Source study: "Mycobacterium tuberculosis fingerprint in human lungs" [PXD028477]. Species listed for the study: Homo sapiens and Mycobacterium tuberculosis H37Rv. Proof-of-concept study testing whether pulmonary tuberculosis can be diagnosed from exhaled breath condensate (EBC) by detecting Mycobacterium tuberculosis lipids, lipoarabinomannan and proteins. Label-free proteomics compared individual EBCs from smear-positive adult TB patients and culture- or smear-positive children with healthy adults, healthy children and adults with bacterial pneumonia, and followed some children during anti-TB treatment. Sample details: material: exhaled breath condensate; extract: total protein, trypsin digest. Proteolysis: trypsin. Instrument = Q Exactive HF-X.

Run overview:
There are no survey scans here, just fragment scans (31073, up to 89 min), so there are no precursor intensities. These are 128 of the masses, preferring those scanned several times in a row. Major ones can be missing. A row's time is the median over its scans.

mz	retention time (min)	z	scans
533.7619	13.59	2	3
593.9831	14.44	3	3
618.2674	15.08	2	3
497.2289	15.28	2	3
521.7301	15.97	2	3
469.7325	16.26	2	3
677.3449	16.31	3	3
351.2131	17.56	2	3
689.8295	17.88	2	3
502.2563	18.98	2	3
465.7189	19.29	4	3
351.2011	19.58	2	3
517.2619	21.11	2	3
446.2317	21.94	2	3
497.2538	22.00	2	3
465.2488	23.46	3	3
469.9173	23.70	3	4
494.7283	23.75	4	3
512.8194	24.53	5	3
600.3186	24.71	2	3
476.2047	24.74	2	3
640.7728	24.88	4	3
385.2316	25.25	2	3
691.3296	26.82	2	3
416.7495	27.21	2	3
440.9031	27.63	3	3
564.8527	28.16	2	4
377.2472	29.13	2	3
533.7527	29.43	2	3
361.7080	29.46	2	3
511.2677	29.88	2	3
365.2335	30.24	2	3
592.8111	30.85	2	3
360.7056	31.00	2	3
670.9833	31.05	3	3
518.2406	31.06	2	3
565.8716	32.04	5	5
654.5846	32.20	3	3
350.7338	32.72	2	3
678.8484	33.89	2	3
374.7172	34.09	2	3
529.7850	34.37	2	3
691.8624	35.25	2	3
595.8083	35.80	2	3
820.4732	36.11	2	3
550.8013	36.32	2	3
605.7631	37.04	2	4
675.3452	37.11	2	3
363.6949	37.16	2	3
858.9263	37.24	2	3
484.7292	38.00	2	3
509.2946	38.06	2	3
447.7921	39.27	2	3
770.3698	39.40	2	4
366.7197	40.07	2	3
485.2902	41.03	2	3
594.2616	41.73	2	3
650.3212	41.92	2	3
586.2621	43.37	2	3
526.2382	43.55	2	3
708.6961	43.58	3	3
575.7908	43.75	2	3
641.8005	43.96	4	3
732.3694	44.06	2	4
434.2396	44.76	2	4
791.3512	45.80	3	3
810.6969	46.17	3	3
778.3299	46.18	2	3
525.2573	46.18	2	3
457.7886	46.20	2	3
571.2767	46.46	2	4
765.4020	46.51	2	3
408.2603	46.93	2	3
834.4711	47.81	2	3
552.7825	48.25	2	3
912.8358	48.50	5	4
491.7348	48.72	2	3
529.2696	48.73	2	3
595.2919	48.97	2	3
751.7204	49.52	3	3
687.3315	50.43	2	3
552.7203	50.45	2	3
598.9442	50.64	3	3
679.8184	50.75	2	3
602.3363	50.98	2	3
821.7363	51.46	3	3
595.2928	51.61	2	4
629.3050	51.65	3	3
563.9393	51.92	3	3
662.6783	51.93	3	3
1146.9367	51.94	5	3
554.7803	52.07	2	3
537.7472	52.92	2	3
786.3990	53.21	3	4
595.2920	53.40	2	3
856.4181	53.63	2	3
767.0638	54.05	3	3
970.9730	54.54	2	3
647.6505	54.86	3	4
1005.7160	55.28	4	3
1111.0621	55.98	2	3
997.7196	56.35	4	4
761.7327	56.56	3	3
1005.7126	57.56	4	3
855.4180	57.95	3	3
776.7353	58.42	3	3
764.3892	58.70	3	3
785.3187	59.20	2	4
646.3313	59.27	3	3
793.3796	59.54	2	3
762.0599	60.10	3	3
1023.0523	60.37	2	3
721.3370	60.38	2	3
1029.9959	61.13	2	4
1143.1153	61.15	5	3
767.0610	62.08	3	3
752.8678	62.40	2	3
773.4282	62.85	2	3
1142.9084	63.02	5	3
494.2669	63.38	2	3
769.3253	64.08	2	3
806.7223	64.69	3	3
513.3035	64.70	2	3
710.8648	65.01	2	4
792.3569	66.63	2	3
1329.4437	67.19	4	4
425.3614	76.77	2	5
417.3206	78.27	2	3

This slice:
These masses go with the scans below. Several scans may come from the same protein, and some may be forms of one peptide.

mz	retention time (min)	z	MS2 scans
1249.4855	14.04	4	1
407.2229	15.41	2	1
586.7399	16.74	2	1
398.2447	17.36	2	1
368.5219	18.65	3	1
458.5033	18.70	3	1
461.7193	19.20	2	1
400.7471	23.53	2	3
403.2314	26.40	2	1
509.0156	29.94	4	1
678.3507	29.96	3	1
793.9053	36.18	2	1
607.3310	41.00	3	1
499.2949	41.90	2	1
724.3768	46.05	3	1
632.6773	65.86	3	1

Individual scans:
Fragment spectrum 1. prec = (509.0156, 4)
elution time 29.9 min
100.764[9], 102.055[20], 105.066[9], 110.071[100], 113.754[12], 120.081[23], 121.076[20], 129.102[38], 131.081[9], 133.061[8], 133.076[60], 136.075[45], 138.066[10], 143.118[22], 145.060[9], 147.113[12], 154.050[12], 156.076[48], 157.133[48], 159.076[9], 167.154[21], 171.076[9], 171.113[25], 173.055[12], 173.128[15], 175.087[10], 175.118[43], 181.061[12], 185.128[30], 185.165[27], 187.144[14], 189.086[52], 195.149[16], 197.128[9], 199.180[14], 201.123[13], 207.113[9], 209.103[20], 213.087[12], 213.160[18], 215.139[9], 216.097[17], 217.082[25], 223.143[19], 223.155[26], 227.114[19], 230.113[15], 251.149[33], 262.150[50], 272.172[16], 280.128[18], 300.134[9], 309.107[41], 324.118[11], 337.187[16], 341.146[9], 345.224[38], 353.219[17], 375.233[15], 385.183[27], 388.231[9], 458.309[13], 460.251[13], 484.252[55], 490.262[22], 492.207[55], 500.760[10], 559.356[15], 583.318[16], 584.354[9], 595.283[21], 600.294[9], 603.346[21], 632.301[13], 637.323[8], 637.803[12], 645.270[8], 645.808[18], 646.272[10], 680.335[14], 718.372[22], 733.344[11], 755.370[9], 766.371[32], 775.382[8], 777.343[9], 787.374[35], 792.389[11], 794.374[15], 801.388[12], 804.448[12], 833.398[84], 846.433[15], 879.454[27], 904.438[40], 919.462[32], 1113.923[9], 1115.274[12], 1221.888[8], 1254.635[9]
ID: HAGQDLTLHTDTPSTIAVR - 90%
Marked peaks: 175.118 is y(1), 345.224 is y(3), 458.309 is y(4), 559.356 is y(5), 209.103 is b(2), 595.283 is b(11) 2+, 645.808 is b(12) 2+, 110.071 is immonium H

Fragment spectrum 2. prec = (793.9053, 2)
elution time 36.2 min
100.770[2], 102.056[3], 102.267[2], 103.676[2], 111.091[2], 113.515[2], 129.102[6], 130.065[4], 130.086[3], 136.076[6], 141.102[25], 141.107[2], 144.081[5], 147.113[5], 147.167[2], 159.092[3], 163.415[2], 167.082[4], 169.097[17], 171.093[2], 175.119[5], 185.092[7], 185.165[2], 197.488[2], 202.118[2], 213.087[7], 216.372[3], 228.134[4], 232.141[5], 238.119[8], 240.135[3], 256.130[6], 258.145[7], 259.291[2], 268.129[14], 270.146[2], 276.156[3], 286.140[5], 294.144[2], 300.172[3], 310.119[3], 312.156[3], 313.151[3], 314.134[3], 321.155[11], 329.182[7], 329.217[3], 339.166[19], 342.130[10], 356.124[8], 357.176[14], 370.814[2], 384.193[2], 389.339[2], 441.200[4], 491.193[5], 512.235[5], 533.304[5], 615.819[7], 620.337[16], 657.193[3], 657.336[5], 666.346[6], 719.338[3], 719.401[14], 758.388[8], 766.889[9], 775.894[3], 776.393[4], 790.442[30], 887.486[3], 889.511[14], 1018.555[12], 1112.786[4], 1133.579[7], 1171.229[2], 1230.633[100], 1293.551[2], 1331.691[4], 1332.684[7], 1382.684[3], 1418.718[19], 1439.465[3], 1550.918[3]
ID: APSTPDEVAVSSTLGR - 99%
Marked peaks: 175.119 is y(1), 232.141 is y(2), 533.304 is y(5), 620.337 is y(6), 719.401 is y(7), 790.442 is y(8), 889.511 is y(9), 1018.555 is y(10), 1133.579 is y(11), 1230.633 is y(12), 615.819 is y(12) 2+, 1331.691 is y(13), 666.346 is y(13) 2+, 1418.718 is y(14), 758.388 is y(15) 2+, 169.097 is b(2), 256.130 is b(3), 357.176 is b(4), 657.336 is y(13)-H2O 2+, 238.119 is b(3)-H2O, 339.166 is b(4)-H2O, 141.102 is a(2), 228.134 is a(3), 329.182 is a(4), 167.082 is internal PS-H2O, 185.092 is internal PS, 213.087 is internal PD, 240.135 is internal AVS-H2O, 258.145 is internal AVS, 268.129 is internal PST-H2O, 286.140 is internal PST, 314.134 is internal TPD, 342.130 is internal PDE, 441.200 is internal PDEV, 512.235 is internal PDEVA, 102.056 is immonium E

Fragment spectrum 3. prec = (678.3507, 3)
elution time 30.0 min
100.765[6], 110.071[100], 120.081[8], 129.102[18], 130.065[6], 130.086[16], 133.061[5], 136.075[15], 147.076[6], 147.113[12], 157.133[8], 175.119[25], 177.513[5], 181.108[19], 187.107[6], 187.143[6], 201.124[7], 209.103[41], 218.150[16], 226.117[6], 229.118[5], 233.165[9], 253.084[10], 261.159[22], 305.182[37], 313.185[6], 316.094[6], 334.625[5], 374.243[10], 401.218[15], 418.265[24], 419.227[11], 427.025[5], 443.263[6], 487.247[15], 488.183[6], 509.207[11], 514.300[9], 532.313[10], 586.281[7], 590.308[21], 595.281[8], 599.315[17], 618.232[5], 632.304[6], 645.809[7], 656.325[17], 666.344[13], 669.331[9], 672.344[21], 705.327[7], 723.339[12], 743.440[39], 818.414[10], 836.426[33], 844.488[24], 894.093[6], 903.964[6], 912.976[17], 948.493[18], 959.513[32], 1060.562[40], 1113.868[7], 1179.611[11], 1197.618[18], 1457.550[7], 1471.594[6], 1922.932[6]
Same neutral mass as scan 1, in a different charge state and at about the same time. Recurring here: scan 1's b(2), b(11) 2+, b(12) 2+ and y(1).
ID: HAGQDLTLHTDTPSTIAVR - 99%
Marked peaks: 175.119 is y(1), 743.440 is y(7), 844.488 is y(8), 959.513 is y(9), 1060.562 is y(10), 1197.618 is y(11), 599.315 is y(11) 2+, 912.976 is y(17) 2+, 948.493 is y(18) 2+, 209.103 is b(2), 509.207 is b(5), 723.339 is b(7), 836.426 is b(8), 487.247 is b(9) 2+, 595.281 is b(11) 2+, 645.809 is b(12) 2+, 1179.611 is y(11)-H2O, 590.308 is y(11)-H2O 2+, 903.964 is y(17)-H2O 2+, 705.327 is b(7)-H2O, 818.414 is b(8)-H2O, 586.281 is b(11)-H2O 2+, 181.108 is a(2), 672.344 is precursor-H2O 3+, 201.124 is internal DL-CO, 229.118 is internal DL, 110.071 is immonium H

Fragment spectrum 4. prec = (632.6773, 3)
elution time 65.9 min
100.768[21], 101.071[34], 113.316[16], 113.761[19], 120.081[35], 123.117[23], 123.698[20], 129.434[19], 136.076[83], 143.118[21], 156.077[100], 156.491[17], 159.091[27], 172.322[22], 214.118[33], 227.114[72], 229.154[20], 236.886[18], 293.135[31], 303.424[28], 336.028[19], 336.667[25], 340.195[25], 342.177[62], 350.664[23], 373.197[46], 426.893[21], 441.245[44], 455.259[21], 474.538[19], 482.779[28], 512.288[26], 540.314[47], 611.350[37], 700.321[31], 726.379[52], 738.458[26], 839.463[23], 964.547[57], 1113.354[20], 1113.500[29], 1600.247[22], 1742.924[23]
ID: VNQIGTLTETLDAVTLAH - 99%
Marked peaks: 156.077 is y(1), 227.114 is y(2), 340.195 is y(3), 441.245 is y(4), 540.314 is y(5), 611.350 is y(6), 726.379 is y(7), 839.463 is y(8), 214.118 is b(2), 342.177 is b(3), 455.259 is b(4), 512.288 is b(5), 101.071 is immonium Q

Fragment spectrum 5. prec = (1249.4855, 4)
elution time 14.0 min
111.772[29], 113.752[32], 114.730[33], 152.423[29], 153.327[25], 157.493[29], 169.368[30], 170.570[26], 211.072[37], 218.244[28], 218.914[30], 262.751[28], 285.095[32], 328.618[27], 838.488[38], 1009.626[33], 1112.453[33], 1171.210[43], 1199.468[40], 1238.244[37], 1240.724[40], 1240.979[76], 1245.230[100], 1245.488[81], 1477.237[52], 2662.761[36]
ID: unknown

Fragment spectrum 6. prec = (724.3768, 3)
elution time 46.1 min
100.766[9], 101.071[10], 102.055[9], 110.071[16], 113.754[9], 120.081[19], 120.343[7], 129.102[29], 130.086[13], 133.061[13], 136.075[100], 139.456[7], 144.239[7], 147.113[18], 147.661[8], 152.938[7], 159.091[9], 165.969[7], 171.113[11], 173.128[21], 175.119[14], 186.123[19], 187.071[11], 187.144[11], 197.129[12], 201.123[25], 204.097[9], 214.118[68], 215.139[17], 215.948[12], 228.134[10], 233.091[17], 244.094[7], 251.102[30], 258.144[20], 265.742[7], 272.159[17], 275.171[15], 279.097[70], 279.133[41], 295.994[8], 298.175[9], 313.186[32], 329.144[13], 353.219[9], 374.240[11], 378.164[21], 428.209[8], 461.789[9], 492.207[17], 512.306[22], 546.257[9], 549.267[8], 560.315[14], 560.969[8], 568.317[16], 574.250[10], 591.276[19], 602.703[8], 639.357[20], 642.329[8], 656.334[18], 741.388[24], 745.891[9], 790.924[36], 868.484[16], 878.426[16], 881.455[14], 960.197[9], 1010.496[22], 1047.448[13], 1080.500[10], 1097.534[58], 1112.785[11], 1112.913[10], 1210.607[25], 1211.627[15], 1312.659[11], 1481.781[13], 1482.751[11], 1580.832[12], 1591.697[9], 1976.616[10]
ID: YDVNVVGLTLSENQAGHVQK - 99%
Marked peaks: 147.113 is y(1), 275.171 is y(2), 374.240 is y(3), 568.317 is y(5), 639.357 is y(6), 881.455 is y(8), 1010.496 is y(9), 1097.534 is y(10), 549.267 is y(10) 2+, 1210.607 is y(11), 656.334 is y(12) 2+, 1481.781 is y(14), 741.388 is y(14) 2+, 1580.832 is y(15), 790.924 is y(15) 2+, 279.097 is b(2), 378.164 is b(3), 492.207 is b(4), 591.276 is b(5), 129.102 is y(1)-H2O, 130.086 is y(1)-NH3, 258.144 is y(2)-NH3, 1080.500 is y(10)-NH3, 574.250 is b(5)-NH3, 251.102 is a(2), 171.113 is internal GL, 173.128 is internal LS-CO, 186.123 is internal VN-CO, 187.144 is internal LT-CO, 197.129 is internal LT-H2O, 201.123 is internal LS, 214.118 is internal VN, 215.139 is internal LT, 228.134 is internal VQ, 244.094 is internal EN, 272.159 is internal GLT, 313.186 is internal VNV, 329.144 is internal DVN, 101.071 is immonium Q, 102.055 is immonium E, 110.071 is immonium H, 136.075 is immonium Y

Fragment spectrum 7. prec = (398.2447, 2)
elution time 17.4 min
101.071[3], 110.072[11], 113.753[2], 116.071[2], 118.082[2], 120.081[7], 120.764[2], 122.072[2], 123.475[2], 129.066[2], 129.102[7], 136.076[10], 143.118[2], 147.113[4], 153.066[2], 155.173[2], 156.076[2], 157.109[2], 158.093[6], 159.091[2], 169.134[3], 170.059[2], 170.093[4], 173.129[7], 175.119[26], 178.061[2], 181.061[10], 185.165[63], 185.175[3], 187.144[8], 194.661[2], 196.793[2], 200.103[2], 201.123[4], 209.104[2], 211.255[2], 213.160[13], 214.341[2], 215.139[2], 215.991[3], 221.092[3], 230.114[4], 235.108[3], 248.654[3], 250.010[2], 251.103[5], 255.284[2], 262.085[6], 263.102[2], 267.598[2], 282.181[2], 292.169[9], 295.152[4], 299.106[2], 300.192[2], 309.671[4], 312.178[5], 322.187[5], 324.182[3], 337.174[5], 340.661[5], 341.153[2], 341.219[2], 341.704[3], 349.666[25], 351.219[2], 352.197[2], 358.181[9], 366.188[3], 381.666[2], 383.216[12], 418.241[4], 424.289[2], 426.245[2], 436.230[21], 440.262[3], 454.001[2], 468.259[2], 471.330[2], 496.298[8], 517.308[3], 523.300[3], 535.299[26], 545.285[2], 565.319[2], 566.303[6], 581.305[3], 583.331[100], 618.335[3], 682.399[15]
ID: LVSLAHR - 99%
Marked peaks: 175.119 is y(1), 312.178 is y(2), 383.216 is y(3), 496.298 is y(4), 248.654 is y(4) 2+, 583.331 is y(5), 292.169 is y(5) 2+, 682.399 is y(6), 341.704 is y(6) 2+, 213.160 is b(2), 300.192 is b(3), 157.109 is y(1)-H2O, 158.093 is y(1)-NH3, 295.152 is y(2)-NH3, 366.188 is y(3)-NH3, 565.319 is y(5)-H2O, 566.303 is y(5)-NH3, 282.181 is b(3)-H2O, 185.165 is a(2), 173.129 is internal SL-CO, 201.123 is internal SL, 209.104 is internal AH, 322.187 is internal LAH, 110.072 is immonium H

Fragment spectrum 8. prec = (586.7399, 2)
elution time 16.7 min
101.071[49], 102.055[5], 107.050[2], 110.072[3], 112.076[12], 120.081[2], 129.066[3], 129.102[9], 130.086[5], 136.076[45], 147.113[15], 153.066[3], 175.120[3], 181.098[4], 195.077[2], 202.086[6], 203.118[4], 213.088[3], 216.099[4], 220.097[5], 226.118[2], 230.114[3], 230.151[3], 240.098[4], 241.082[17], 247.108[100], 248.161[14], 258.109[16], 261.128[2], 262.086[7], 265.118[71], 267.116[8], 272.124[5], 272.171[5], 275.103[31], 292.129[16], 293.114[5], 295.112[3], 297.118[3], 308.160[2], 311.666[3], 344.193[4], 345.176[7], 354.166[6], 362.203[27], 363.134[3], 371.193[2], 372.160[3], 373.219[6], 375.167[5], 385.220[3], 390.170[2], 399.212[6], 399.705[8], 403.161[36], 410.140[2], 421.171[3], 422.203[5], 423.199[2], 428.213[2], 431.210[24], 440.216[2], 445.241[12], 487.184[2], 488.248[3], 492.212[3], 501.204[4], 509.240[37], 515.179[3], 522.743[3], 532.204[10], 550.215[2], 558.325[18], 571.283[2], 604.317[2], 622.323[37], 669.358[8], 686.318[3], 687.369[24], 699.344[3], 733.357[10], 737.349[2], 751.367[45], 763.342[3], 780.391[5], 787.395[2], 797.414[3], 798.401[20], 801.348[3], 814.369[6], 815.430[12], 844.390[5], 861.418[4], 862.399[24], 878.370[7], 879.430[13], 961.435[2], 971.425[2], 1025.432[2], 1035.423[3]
ID: M[Oxidation]FDQM[Oxidation]DTPR - 90%
Marked peaks: 175.120 is y(1), 272.171 is y(2), 373.219 is y(3), 488.248 is y(4), 763.342 is y(6), 878.370 is y(7), 1025.432 is y(8), 295.112 is b(2), 410.140 is b(3), 571.283 is y(5)-CH4SO, 699.344 is y(6)-CH4SO, 814.369 is y(7)-CH4SO, 961.435 is y(8)-CH4SO, 267.116 is a(2), 101.071 is immonium Q, 120.081 is immonium F

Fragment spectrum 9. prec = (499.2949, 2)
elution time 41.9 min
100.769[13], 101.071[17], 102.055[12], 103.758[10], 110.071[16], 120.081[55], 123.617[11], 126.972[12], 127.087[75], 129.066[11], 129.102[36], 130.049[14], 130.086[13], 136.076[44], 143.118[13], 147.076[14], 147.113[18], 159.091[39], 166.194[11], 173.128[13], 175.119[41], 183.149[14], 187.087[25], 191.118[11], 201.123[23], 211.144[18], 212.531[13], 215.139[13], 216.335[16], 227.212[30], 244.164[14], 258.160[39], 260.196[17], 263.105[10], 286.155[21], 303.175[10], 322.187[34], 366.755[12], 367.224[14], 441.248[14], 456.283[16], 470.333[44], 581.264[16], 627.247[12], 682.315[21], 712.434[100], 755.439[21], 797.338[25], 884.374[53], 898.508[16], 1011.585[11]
ID: VWGANPILK - 85%
Marked peaks: 147.113 is y(1), 260.196 is y(2), 470.333 is y(4), 712.434 is y(7), 898.508 is y(8), 286.155 is b(2), 129.102 is y(1)-H2O, 130.086 is y(1)-NH3, 441.248 is y(8)-NH3 2+, 258.160 is a(2), 159.091 is immonium W

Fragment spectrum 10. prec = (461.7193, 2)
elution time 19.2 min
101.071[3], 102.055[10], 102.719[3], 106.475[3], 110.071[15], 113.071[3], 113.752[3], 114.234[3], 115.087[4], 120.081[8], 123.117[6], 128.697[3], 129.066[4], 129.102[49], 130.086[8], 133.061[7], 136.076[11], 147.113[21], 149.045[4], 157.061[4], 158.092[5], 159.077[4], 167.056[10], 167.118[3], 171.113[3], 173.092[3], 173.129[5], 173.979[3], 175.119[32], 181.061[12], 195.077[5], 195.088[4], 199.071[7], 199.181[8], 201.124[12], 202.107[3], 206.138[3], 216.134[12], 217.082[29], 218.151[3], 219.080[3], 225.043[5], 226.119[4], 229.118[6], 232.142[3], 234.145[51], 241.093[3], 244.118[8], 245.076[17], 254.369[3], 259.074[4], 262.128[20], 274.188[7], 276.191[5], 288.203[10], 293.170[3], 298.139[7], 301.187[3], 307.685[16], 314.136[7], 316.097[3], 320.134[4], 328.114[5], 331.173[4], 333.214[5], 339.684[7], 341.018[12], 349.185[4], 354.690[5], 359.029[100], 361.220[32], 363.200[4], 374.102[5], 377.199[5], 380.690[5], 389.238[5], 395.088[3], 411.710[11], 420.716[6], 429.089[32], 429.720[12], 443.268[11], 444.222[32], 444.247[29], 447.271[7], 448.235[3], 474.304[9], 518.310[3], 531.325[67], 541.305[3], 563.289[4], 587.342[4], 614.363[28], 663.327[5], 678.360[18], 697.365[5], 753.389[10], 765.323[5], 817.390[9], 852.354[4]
ID: DEM[Oxidation]GLSVR - 99%
Marked peaks: 175.119 is y(1), 274.188 is y(2), 361.220 is y(3), 474.304 is y(4), 531.325 is y(5), 678.360 is y(6), 339.684 is y(6) 2+, 245.076 is b(2), 158.092 is y(1)-NH3, 614.363 is y(6)-CH4SO, 307.685 is y(6)-CH4SO 2+, 331.173 is y(6)-NH3 2+, 328.114 is b(3)-CH4SO, 374.102 is b(3)-H2O, 217.082 is a(2), 429.720 is precursor-CH4SO 2+, 102.055 is immonium E

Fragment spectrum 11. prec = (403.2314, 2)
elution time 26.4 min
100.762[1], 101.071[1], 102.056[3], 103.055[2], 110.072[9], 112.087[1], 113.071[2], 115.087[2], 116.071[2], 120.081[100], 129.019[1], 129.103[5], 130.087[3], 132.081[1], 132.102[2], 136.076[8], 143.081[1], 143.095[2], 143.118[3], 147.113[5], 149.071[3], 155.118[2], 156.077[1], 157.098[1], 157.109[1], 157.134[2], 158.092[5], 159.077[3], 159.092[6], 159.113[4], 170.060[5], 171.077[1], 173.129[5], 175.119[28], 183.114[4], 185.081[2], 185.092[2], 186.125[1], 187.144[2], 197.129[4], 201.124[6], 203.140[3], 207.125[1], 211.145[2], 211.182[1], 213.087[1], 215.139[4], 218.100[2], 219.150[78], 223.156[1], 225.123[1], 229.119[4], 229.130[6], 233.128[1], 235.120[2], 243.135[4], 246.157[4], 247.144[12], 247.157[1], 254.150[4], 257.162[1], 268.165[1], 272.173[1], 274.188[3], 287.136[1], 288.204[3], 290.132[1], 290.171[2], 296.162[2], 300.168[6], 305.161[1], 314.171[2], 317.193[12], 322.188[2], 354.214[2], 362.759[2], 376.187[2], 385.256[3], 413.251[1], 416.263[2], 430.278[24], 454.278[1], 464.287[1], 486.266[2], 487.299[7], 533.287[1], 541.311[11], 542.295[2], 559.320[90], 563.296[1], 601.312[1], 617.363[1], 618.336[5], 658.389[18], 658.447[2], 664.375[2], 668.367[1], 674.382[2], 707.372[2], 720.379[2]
ID: FVELAAR - 99%
Marked peaks: 175.119 is y(1), 246.157 is y(2), 317.193 is y(3), 430.278 is y(4), 559.320 is y(5), 658.389 is y(6), 247.144 is b(2), 376.187 is b(3), 157.109 is y(1)-H2O, 158.092 is y(1)-NH3, 300.168 is y(3)-NH3, 413.251 is y(4)-NH3, 541.311 is y(5)-H2O, 542.295 is b(5)-H2O, 219.150 is a(2), 115.087 is internal AA-CO, 143.081 is internal AA, 201.124 is internal VE-CO, 215.139 is internal EL-CO, 225.123 is internal EL-H2O, 229.119 is internal VE, 243.135 is internal EL, 296.162 is internal ELA-H2O, 314.171 is internal ELA, 102.056 is immonium E, 112.087 is immonium R-NH3, 120.081 is immonium F

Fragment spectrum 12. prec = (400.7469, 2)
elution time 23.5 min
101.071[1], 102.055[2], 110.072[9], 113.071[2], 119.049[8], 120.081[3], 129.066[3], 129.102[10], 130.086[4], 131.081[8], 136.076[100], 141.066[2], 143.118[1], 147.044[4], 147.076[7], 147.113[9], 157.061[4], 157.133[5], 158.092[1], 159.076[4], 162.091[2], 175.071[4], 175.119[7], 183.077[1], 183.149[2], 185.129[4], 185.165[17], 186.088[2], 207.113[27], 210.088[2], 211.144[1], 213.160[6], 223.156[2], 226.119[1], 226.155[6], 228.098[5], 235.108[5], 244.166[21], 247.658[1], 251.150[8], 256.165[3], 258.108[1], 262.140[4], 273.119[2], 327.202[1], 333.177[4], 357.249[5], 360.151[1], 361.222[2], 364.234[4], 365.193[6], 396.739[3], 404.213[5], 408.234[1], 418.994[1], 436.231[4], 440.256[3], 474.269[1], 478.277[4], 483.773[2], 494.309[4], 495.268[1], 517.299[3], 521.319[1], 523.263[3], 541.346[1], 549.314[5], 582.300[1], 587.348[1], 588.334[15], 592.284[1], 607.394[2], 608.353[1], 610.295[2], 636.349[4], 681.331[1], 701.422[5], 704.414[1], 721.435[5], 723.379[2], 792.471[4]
ID: VLALAADK - 99%
Marked peaks: 147.113 is y(1), 262.140 is y(2), 333.177 is y(3), 404.213 is y(4), 517.299 is y(5), 588.334 is y(6), 701.422 is y(7), 213.160 is b(2), 129.102 is y(1)-H2O, 130.086 is y(1)-NH3, 185.165 is a(2)
Probably mixed in: YASSANLHLPK [z=3] - 235.108 is b(2), 244.166 is y(2), 357.249 is y(3), 494.309 is y(4), 607.394 is y(5), 721.435 is y(6), 792.471 is y(7)

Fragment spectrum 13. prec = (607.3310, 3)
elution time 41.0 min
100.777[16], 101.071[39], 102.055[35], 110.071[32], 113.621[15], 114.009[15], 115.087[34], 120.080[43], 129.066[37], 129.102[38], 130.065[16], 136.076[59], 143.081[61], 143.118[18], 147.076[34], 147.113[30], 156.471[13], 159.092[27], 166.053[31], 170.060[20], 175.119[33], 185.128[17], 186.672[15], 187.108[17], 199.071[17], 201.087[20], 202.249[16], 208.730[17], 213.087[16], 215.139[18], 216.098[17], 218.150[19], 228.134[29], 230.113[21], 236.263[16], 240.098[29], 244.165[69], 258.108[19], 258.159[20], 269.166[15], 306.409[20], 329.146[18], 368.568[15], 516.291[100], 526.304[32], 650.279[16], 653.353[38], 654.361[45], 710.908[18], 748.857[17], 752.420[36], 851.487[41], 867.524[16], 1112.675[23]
ID: AAEQLGAQTVVVHPPFR - 99%
Marked peaks: 175.119 is y(1), 516.291 is y(4), 653.353 is y(5), 752.420 is y(6), 851.487 is y(7), 526.304 is y(9) 2+, 654.361 is y(12) 2+, 710.908 is y(13) 2+, 143.081 is b(2), 115.087 is a(2), 329.146 is internal AEQ, 101.071 is immonium Q, 102.055 is immonium E, 110.071 is immonium H, 120.080 is immonium F

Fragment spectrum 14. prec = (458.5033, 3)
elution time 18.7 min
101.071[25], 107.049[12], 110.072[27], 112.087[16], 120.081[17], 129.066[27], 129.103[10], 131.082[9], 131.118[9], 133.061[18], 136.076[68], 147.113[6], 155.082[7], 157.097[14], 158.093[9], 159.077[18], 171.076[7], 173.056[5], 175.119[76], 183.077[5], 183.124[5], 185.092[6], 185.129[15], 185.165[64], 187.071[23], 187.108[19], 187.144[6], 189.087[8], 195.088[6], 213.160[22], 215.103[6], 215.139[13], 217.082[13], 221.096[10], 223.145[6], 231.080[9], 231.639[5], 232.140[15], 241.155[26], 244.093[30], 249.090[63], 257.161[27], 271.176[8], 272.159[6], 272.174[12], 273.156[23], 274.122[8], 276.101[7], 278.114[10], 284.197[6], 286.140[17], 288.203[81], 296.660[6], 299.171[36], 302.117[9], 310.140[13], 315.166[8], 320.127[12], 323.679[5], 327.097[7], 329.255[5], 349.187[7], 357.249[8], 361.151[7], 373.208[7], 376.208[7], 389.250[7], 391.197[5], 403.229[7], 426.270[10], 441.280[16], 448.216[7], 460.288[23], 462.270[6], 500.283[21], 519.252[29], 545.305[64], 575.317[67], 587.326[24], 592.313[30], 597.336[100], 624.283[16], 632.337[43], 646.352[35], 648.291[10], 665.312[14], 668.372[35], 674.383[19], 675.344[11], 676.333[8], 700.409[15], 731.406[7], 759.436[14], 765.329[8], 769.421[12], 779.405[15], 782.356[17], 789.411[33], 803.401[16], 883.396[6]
ID: no peptide assigned
Part of the spectrum fits: M[Oxidation]TAPPDLR [z=2] - 175.119 is y(1), 249.090 is b(2), 288.203 is y(2), 320.127 is b(3), 403.229 is y(3), 500.283 is y(4), 597.336 is y(5), 668.372 is y(6), 769.421 is y(7)

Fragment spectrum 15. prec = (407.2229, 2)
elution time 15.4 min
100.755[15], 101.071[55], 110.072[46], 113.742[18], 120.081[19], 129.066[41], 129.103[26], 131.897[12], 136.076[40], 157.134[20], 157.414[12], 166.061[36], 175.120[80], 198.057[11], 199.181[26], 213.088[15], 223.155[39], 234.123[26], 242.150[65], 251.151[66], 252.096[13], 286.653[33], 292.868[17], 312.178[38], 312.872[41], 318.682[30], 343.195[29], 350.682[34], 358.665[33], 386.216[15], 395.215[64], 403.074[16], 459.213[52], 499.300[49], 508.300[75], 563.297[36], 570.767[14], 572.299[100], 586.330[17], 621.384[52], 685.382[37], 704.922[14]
ID: GALLM[Oxidation]HR - 99%
Marked peaks: 175.120 is y(1), 312.178 is y(2), 459.213 is y(3), 572.299 is y(4), 286.653 is y(4) 2+, 685.382 is y(5), 343.195 is y(5) 2+, 129.066 is b(2), 242.150 is b(3), 395.215 is y(3)-CH4SO, 508.300 is y(4)-CH4SO, 621.384 is y(5)-CH4SO, 101.071 is a(2), 110.072 is immonium H

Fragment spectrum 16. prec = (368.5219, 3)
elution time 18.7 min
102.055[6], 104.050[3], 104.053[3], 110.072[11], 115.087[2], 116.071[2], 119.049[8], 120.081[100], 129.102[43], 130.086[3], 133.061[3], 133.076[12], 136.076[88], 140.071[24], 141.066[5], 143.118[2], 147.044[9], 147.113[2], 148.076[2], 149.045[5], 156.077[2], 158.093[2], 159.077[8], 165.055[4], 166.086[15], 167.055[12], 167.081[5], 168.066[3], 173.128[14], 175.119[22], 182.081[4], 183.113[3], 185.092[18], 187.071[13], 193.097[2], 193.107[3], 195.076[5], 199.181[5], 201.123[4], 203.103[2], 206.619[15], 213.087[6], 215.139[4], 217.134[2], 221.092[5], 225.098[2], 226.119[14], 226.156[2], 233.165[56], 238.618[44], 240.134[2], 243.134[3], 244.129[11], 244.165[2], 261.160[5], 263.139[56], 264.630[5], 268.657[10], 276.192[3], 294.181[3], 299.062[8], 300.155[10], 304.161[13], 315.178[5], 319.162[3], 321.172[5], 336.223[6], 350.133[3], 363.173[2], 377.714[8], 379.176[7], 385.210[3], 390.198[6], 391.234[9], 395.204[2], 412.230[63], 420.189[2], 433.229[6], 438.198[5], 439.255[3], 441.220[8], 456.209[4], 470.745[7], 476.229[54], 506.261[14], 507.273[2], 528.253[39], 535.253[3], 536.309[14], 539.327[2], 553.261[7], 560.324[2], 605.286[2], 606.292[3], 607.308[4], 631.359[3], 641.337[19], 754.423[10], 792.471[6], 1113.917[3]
ID: YGELISHER - 99%
Marked peaks: 175.119 is y(1), 304.161 is y(2), 441.220 is y(3), 528.253 is y(4), 264.630 is y(4) 2+, 641.337 is y(5), 321.172 is y(5) 2+, 754.423 is y(6), 377.714 is y(6) 2+, 470.745 is y(8) 2+, 221.092 is b(2), 350.133 is b(3), 158.093 is y(1)-NH3, 433.229 is y(7)-H2O 2+, 193.097 is a(2), 300.155 is internal GEL, 102.055 is immonium E, 110.072 is immonium H, 136.076 is immonium Y

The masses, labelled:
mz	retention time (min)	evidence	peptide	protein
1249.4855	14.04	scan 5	unlabelled	-
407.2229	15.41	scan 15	GALLM[Oxidation]HR	Rv3401
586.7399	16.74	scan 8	M[Oxidation]FDQM[Oxidation]DTPR	pcaA
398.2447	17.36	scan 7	LVSLAHR	Rv3401
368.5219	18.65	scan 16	YGELISHER	Rv3401
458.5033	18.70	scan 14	unlabelled	-
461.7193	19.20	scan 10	DEM[Oxidation]GLSVR	ppk
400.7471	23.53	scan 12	VLALAADK	ppk
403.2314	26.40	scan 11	FVELAAR	ppk (or a close relative)
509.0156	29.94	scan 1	HAGQDLTLHTDTPSTIAVR	Rv3401
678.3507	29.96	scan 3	HAGQDLTLHTDTPSTIAVR	Rv3401
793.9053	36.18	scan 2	APSTPDEVAVSSTLGR	Rv2563
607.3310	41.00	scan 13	AAEQLGAQTVVVHPPFR	Rv0498
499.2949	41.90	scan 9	VWGANPILK	Rv0498
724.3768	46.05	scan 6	YDVNVVGLTLSENQAGHVQK	pcaA
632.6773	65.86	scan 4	VNQIGTLTETLDAVTLAH	eno

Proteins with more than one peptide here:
- Scans 1, 3, 7, 15 and 16: 4 peptides of Uncharacterized glycosyl hydrolase Rv3401 (Rv3401, P9WN13, Mycobacterium tuberculosis). These scans cover residues 104-112, 142-148, 206-212 and 743-761 of its 786 residues.
- Scans 6 and 8: 2 peptides of Cyclopropane mycolic acid synthase 3 (pcaA, P9WPB3, Mycobacterium tuberculosis). These scans cover residues 86-114 of its 287 residues.
- Scans 9 and 13: 2 peptides of Uncharacterized protein Rv0498 (Rv0498, P9WKU1, Mycobacterium tuberculosis). These scans cover residues 75-83 and 90-106 of its 280 residues.
- Scans 10, 11 and 12: 3 peptides of Polyphosphate kinase (ppk, P9WHV9, Mycobacterium tuberculosis). These scans cover residues 67-74, 107-114 and 231-237 of its 742 residues. 1 of the peptides could also come from a close relative.